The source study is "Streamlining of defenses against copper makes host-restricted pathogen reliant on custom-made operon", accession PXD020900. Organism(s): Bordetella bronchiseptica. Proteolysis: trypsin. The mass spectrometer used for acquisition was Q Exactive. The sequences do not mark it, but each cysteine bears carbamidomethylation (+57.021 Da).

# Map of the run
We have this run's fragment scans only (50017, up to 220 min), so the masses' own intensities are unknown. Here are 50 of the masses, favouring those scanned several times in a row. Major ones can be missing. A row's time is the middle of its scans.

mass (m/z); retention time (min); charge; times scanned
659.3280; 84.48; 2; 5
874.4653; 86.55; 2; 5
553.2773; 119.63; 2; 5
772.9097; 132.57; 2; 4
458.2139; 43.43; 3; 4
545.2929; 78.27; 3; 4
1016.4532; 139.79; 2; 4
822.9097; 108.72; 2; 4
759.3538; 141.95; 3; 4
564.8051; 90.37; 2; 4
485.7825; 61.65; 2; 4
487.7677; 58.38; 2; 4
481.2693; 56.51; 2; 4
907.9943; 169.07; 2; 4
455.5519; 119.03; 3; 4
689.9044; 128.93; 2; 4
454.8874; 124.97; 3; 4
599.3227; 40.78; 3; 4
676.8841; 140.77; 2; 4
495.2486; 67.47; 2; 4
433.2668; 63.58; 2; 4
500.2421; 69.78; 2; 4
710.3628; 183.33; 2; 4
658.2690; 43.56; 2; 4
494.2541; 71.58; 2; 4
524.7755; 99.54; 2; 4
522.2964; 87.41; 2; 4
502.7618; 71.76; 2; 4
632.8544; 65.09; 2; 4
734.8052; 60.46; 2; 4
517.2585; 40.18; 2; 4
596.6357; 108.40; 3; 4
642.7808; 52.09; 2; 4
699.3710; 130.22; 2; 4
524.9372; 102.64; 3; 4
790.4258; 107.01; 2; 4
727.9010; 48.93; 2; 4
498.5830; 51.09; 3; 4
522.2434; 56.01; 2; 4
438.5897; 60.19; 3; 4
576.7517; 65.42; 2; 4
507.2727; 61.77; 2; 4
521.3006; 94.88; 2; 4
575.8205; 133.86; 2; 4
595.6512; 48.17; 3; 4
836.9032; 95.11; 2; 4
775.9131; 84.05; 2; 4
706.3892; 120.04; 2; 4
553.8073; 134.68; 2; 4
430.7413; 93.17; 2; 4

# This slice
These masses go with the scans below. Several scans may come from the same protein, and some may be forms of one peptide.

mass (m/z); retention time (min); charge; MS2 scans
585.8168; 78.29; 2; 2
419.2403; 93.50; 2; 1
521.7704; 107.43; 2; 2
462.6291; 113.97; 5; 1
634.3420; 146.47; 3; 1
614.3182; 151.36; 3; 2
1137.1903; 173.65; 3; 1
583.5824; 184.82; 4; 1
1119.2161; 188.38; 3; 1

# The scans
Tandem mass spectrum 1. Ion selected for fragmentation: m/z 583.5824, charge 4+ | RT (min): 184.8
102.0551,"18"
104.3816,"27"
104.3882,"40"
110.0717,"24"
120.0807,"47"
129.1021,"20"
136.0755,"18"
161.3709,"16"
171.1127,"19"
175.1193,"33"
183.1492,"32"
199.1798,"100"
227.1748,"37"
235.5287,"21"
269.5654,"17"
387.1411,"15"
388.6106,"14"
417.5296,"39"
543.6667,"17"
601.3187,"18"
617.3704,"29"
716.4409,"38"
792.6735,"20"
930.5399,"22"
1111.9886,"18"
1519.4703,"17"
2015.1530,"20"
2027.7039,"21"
Fragment annotation: y1 = 175.1193; y5 = 617.3704; y6 = 716.4409; y8 = 930.5399; y11²⁺ = 601.3187; b2 = 227.1748; a2 = 199.1798; imm(E) = 102.0551; imm(H) = 110.0717
Candidate peptides:
1. LIEPSAGHILVDGVDVVSLNKR	0.90

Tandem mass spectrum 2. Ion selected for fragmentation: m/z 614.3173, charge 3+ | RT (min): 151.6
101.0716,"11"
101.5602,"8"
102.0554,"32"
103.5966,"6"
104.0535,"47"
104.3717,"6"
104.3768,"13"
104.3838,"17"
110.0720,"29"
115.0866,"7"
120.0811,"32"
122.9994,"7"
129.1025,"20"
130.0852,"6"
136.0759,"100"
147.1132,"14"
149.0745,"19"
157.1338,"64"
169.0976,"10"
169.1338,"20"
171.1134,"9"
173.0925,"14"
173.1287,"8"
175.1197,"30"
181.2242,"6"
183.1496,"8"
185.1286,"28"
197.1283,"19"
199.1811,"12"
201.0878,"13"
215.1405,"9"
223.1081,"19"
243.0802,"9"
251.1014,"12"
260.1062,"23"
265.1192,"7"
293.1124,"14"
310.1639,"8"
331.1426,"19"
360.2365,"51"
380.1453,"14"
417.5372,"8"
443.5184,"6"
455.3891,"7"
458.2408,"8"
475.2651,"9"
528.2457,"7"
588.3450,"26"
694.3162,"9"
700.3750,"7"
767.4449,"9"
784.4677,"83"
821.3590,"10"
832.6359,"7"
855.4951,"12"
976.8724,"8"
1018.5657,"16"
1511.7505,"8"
Fragment annotation: y1 = 175.1197; y3 = 360.2365; y4 = 475.2651; y5 = 588.3450; y7 = 784.4677; y8 = 855.4951; y9 = 1018.5657; b2 = 260.1062; b3 = 331.1426; b6 = 694.3162; y4-NH3 = 458.2408; y7-NH3 = 767.4449; b2-NH3 = 243.0802; internal-AL-CO = 157.1338; internal-AP = 169.0976; internal-PV-CO = 169.1338; internal-AL = 185.1286; internal-PV = 197.1283; internal-SY-CO = 223.1081; internal-SY = 251.1014; internal-YE-CO = 265.1192; internal-YE = 293.1124; internal-SYE = 380.1453; imm(Q) = 101.0716; imm(E) = 102.0554; imm(M) = 104.0535; imm(Y) = 136.0759
Candidate peptides:
1. MQALSYEYAPVLDGKR	0.90

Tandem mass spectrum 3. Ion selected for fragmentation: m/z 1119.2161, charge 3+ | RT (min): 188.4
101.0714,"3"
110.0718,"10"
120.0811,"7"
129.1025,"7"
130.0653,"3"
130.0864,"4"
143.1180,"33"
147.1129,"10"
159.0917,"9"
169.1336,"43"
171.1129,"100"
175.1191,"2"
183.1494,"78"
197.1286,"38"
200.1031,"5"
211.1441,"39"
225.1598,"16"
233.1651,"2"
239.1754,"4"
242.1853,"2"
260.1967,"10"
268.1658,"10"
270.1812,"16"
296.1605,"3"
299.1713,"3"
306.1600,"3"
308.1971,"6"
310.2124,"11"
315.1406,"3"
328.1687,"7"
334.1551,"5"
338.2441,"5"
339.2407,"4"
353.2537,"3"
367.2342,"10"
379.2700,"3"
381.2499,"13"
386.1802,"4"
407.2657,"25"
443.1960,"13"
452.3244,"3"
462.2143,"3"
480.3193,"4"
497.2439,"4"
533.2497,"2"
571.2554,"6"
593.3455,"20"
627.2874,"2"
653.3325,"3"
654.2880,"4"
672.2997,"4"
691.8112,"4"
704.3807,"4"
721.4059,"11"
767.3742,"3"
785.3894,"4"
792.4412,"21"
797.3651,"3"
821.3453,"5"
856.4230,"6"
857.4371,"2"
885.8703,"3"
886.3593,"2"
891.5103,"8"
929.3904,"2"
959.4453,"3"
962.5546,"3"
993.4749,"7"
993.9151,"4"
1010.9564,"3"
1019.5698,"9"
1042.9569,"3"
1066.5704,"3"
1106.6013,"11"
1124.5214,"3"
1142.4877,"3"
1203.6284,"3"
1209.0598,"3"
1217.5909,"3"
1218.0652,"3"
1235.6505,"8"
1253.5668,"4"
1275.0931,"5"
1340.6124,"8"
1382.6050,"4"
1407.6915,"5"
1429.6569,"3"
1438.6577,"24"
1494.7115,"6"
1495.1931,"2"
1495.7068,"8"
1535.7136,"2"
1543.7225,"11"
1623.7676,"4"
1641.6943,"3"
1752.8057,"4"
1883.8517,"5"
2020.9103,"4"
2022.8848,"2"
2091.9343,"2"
Fragment annotation: y1 = 147.1129; y2 = 260.1967; y3 = 407.2657; y4 = 593.3455; y5 = 721.4059; y6 = 792.4412; y7 = 891.5103; y8 = 962.5546; y9 = 1019.5698; y10 = 1106.6013; y11 = 1235.6505; y13 = 1407.6915; y14 = 1494.7115; y15 = 1623.7676; y16 = 1752.8057; y17 = 1883.8517; y18 = 2020.9103; y18²⁺ = 1010.9564; y19 = 2091.9343; y23²⁺ = 1275.0931; y24²⁺ = 1340.6124; y26²⁺ = 1438.6577; y28²⁺ = 1543.7225; b2 = 171.1129; b3 = 270.1812; b4 = 367.2342; b5 = 480.3193; y1-H2O = 129.1025; y1-NH3 = 130.0864; y5-NH3 = 704.3807; y22-NH3²⁺ = 1209.0598; y26-H2O²⁺ = 1429.6569; a2 = 143.1180; a3 = 242.1853; a4 = 339.2407; a5 = 452.3244; internal-VP-CO = 169.1336; internal-PL-CO = 183.1494; internal-VP = 197.1286; internal-AQ = 200.1031; internal-PL = 211.1441; internal-AVP = 268.1658; internal-VAQ = 299.1713; internal-WF-CO = 306.1600; internal-PLP = 308.1971; internal-VPL = 310.2124; internal-PVM = 328.1687; internal-WF = 334.1551; internal-AVPL = 381.2499; internal-AQW = 386.1802; internal-PVMD = 443.1960; internal-QWF = 462.2143; internal-AQWF = 533.2497; internal-PVMDQ = 571.2554; internal-PLPVMD = 653.3325; internal-PVMDQT = 672.2997; imm(Q) = 101.0714; imm(H) = 110.0718; imm(F) = 120.0811; imm(W) = 159.0917; y14+i = 1495.7068
Candidate peptides:
1. VAVPLPVMDQTLAHMEESGDESGAVAQWFLK	0.99

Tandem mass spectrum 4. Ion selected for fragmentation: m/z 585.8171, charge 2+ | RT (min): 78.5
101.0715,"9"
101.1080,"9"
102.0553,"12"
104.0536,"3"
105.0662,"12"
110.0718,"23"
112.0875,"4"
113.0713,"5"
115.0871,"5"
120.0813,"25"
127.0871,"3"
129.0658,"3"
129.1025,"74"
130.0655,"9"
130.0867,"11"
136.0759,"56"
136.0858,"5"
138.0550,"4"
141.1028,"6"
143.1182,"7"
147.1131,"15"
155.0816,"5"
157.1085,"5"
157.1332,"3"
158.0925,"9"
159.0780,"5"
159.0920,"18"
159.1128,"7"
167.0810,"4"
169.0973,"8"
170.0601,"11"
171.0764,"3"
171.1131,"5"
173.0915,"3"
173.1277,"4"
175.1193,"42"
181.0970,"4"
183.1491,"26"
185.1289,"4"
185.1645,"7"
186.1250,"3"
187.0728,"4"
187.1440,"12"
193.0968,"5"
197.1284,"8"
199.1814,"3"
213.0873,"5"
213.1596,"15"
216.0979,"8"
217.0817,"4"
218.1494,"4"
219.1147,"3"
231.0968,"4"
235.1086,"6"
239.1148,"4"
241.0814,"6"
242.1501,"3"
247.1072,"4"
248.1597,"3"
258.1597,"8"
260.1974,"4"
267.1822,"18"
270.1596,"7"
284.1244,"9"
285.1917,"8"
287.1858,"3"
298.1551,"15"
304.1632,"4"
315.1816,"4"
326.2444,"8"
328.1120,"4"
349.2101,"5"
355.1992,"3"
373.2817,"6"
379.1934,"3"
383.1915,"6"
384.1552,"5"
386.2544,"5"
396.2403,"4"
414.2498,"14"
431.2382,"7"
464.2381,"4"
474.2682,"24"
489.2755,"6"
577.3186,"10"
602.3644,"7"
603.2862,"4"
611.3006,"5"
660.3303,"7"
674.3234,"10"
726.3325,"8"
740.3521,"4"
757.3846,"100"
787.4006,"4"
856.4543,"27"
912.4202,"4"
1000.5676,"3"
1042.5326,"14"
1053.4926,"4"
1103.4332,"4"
Fragment annotation: y1 = 175.1193; y2 = 304.1632; y4 = 474.2682; y6 = 660.3303; y7 = 757.3846; y7²⁺ = 379.1934; y8 = 856.4543; y9 = 1042.5326; b2 = 315.1816; b3 = 414.2498; y1-H2O = 157.1085; y1-NH3 = 158.0925; y7-NH3 = 740.3521; b2-NH3 = 298.1551; b3-H2O = 396.2403; a1 = 101.1080; a2 = 287.1858; a3 = 386.2544; internal-PAD = 284.1244; internal-VPAD = 383.1915; imm(E) = 102.0553; imm(R-NH3) = 112.0875; imm(W) = 159.0920
Candidate peptides:
1. KWVPADVAER	0.99
Further peaks fit a co-eluting peptide: GYYLAGDGAQR (2+, m/z 585.78): b3 = 384.1552; y4 = 431.2382; y6 = 603.2862; y7 = 674.3234

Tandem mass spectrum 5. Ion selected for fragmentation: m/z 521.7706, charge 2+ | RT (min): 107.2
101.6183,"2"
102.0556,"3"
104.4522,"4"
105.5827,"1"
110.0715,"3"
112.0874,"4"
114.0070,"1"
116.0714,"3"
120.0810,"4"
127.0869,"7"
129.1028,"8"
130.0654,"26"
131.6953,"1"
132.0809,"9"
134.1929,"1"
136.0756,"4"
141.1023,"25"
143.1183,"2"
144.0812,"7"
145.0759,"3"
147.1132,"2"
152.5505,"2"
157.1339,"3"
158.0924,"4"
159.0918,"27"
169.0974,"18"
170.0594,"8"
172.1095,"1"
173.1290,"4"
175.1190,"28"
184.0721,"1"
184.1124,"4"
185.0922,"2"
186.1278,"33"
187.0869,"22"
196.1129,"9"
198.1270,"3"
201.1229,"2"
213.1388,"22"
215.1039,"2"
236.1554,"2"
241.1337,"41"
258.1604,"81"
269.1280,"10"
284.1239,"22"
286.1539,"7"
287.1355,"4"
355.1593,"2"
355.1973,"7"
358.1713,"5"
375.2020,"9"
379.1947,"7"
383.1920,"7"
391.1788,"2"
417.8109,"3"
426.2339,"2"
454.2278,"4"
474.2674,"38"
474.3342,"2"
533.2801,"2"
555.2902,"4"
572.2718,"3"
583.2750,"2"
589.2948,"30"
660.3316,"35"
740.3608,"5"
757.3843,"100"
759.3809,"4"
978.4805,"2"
Against scan 4, this peptide measures about 128.09 Da lighter. Shared peaks include that scan's y1, y4, y6, y7 and y7²⁺. Moved by the same mass: scan 4's b3 to 286.1539 (b2 here).
Fragment annotation: y1 = 175.1190; y3 = 375.2020; y4 = 474.2674; y5 = 589.2948; y6 = 660.3316; y7 = 757.3843; y7²⁺ = 379.1947; b2 = 286.1539; y1-NH3 = 158.0924; y2-NH3 = 287.1355; y3-NH3 = 358.1713; y5-NH3 = 572.2718; y7-NH3 = 740.3608; a2 = 258.1604; internal-PA-CO = 141.1023; internal-PA = 169.0974; internal-DV = 215.1039; internal-PAD = 284.1239; internal-VPAD = 383.1920; internal-PADVA = 454.2278; internal-PADVAE = 583.2750; imm(E) = 102.0556; imm(R-NH3) = 112.0874; imm(W) = 159.0918
Candidate peptides:
1. WVPADVAER	0.99

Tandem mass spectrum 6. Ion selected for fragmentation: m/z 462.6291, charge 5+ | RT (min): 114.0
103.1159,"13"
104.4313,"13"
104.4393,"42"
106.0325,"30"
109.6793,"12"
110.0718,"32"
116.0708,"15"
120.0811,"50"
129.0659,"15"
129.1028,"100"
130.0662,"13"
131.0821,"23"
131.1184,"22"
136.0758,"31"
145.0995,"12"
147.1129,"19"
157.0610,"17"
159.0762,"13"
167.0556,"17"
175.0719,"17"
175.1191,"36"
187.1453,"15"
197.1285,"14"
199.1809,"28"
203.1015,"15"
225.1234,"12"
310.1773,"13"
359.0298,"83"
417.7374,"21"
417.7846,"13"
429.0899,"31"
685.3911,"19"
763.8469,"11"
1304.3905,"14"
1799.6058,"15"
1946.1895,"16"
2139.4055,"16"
Fragment annotation: none
Candidate peptides: not identified

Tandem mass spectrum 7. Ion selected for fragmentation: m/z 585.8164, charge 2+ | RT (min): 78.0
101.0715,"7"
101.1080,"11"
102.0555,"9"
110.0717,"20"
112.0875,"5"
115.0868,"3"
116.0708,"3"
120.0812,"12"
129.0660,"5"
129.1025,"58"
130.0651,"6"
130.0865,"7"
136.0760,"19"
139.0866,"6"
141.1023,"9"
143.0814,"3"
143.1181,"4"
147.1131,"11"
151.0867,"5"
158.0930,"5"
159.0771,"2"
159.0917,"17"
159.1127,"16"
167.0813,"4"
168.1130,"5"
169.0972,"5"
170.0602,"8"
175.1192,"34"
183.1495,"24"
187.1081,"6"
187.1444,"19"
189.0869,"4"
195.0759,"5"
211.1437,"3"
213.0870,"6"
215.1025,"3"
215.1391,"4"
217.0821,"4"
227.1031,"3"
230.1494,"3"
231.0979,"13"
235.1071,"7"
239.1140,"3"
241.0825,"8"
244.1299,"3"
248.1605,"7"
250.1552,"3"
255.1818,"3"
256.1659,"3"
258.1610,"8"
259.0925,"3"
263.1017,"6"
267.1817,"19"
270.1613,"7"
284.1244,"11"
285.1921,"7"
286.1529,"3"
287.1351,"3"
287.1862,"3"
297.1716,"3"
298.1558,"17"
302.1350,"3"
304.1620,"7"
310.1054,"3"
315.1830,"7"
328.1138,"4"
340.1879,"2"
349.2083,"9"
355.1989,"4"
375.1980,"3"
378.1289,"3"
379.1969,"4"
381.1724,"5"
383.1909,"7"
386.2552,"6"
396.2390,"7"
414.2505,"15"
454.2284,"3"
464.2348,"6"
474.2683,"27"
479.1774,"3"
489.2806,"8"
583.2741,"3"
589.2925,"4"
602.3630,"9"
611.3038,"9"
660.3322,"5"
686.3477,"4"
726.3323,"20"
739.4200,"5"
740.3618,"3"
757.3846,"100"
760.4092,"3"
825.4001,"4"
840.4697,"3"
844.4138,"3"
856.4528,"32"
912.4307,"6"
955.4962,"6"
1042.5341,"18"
Same precursor as scan 4. The peaks in common include that scan's y1, y2, y4, y6, y7, y7²⁺, y8 and y9.
Fragment annotation: y1 = 175.1192; y2 = 304.1620; y3 = 375.1980; y4 = 474.2683; y5 = 589.2925; y6 = 660.3322; y7 = 757.3846; y7²⁺ = 379.1969; y8 = 856.4528; y9 = 1042.5341; b2 = 315.1830; b3 = 414.2505; y1-NH3 = 158.0930; y2-H2O = 286.1529; y2-NH3 = 287.1351; y7-NH3 = 740.3618; b2-H2O = 297.1716; b2-NH3 = 298.1558; b3-H2O = 396.2390; a1 = 101.1080; a2 = 287.1862; a3 = 386.2552; internal-PAD = 284.1244; internal-VPAD = 383.1909; internal-PADVA = 454.2284; internal-PADVAE = 583.2741; imm(E) = 102.0555; imm(R-NH3) = 112.0875; imm(W) = 159.0917
Candidate peptides:
1. KWVPADVAER	0.99
Further peaks fit a co-eluting peptide: EESVDFDTTK (2+, m/z 585.76): y1 = 147.1131; y2 = 248.1605; b2 = 259.0925; y3 = 349.2083; y4 = 464.2348; y5 = 611.3038; y6 = 726.3323; y7 = 825.4001; y8 = 912.4307

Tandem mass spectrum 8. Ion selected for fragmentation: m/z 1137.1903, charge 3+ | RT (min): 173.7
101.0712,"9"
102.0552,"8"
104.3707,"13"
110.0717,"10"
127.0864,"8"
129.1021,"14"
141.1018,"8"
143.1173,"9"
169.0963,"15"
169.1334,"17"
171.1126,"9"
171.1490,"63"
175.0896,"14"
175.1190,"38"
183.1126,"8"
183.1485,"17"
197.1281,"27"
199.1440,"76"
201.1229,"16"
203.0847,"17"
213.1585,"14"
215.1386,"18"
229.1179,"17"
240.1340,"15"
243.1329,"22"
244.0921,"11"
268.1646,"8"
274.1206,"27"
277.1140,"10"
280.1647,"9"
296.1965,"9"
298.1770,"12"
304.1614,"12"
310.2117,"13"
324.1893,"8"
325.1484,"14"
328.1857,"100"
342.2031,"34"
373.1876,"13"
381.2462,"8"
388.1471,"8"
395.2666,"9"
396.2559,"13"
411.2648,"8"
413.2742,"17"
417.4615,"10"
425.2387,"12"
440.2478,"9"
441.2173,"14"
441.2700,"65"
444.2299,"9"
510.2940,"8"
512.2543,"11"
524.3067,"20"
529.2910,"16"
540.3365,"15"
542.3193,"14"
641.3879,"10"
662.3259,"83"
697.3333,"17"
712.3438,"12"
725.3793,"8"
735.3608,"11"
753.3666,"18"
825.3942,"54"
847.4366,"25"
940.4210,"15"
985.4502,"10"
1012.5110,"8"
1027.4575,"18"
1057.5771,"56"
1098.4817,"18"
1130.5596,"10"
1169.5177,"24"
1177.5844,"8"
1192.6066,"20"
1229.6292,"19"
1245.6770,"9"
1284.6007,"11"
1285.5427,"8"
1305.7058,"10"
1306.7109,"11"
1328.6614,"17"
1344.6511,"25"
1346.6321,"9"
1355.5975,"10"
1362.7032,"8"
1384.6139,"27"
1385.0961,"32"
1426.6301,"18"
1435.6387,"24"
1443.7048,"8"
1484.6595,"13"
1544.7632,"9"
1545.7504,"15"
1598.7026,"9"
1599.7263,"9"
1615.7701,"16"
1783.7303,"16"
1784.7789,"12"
Fragment annotation: y1 = 175.1190; y2 = 304.1614; y3 = 441.2173; y4 = 512.2543; y6 = 697.3333; y8 = 825.3942; y9 = 940.4210; y10 = 1027.4575; y11 = 1098.4817; y12 = 1169.5177; y14 = 1355.5975; y15 = 1426.6301; y17 = 1598.7026; y19 = 1783.7303; y29²⁺ = 1384.6139; y31²⁺ = 1484.6595; b2 = 199.1440; b3 = 328.1857; b4 = 441.2700; b5 = 540.3365; b6 = 641.3879; a2 = 171.1490; a4 = 413.2742; internal-ADG = 244.0921; internal-VTP-H2O = 280.1647; internal-VTP = 298.1770; internal-PVL = 310.2117; internal-VEL-H2O = 324.1893; internal-VEL = 342.2031; internal-PVLA = 381.2462; internal-PVLAE = 510.2940; imm(Q) = 101.0712; imm(E) = 102.0552; imm(H) = 110.0717
Candidate peptides:
1. VVELVTPVLAESDSADGQGDAADAASDGAGQAHER at M+1	0.60
2. VVELVTPVLAESDSADGQ[Deamidated]GDAADAASDGAGQAHER	0.30
A deamidated peptide is hard to tell from a heavier isotope of the unmodified one.

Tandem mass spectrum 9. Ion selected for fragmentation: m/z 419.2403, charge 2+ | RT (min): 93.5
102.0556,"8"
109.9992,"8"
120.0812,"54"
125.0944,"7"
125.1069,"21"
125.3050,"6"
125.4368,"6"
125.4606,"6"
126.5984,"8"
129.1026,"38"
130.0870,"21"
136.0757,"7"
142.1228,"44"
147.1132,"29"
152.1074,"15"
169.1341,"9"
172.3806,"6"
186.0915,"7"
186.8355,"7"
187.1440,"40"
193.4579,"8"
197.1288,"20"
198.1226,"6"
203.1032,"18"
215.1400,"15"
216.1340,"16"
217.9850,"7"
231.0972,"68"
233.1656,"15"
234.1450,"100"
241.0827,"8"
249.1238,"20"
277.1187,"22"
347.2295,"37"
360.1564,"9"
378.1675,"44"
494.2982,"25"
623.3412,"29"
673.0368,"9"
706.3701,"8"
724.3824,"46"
Fragment annotation: y1 = 147.1132; y2 = 234.1450; y3 = 347.2295; y4 = 494.2982; y5 = 623.3412; y6 = 724.3824; b2 = 215.1400; y1-H2O = 129.1026; y1-NH3 = 130.0870; y2-H2O = 216.1340; b2-H2O = 197.1288; a2 = 187.1440; internal-TE-CO = 203.1032; internal-TE = 231.0972; internal-EF-CO = 249.1238; internal-EF = 277.1187; internal-TEF-H2O = 360.1564; internal-TEF = 378.1675; imm(E) = 102.0556; imm(F) = 120.0812
Candidate peptides:
1. LTEFLSK	0.99

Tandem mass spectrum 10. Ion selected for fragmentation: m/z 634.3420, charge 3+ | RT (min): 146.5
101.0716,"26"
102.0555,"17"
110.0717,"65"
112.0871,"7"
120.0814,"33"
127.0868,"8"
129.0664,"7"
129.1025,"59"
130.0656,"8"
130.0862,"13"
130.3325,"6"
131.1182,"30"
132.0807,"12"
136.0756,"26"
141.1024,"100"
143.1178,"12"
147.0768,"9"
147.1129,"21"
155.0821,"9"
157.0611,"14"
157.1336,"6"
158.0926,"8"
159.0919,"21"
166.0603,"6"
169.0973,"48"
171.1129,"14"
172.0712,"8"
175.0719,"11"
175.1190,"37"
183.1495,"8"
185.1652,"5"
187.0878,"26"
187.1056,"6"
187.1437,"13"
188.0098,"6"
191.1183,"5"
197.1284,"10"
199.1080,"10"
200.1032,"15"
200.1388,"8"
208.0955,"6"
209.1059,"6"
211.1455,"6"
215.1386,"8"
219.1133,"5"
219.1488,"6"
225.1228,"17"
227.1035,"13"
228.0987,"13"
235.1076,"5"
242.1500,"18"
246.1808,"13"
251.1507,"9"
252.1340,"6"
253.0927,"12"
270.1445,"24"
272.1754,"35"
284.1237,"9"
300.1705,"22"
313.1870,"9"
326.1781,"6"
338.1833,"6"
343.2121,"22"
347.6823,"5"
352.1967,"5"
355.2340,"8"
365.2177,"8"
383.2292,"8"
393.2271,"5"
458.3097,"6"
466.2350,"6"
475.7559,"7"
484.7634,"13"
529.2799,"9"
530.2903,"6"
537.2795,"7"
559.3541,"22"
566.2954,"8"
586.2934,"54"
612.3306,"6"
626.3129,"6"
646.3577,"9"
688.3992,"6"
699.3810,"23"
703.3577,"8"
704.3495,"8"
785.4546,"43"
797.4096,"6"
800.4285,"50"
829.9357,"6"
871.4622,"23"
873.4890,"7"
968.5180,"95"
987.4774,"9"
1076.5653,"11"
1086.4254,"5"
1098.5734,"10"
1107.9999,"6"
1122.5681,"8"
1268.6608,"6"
Fragment annotation: none
Candidate peptides: none found
Several fragments fit a peptide of similar m/z: LWPATLGGEPAR (2+, m/z 634.34): y1 = 175.1190; b2 = 300.1705; y6 = 586.2934; y7 = 699.3810; y8 = 800.4285; y9 = 871.4622; y10 = 968.5180

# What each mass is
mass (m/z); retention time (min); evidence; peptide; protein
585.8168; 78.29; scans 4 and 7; KWVPADVAER; Periplasmic substrate-binding protein (A0A0H3LV69)
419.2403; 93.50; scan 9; LTEFLSK; Periplasmic substrate-binding protein (A0A0H3LV69)
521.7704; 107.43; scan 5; WVPADVAER; Periplasmic substrate-binding protein (A0A0H3LV69)
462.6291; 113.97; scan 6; not assigned; -
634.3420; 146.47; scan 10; not assigned; -
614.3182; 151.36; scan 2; MQALSYEYAPVLDGKR; proV
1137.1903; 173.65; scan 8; VVELVTPVLAESDSADGQGDAADAASDGAGQAHER at M+1 (uncertain); proV
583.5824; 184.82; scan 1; LIEPSAGHILVDGVDVVSLNKR; proV
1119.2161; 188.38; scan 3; VAVPLPVMDQTLAHMEESGDESGAVAQWFLK; Periplasmic substrate-binding protein (A0A0H3LV69)

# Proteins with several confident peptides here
- Scans 1, 2 and 8: 3 peptides of Quaternary amine transport ATP-binding protein (proV, A0ABR4RAF0). These scans cover residues 76-97, 299-314 and 383-417 of its 420 residues.
- Scans 3, 4, 5, 7 and 9: 4 peptides of Periplasmic substrate-binding protein (BB3368, A0A0H3LV69). These scans cover residues 274-311 and 319-328 of its 333 residues.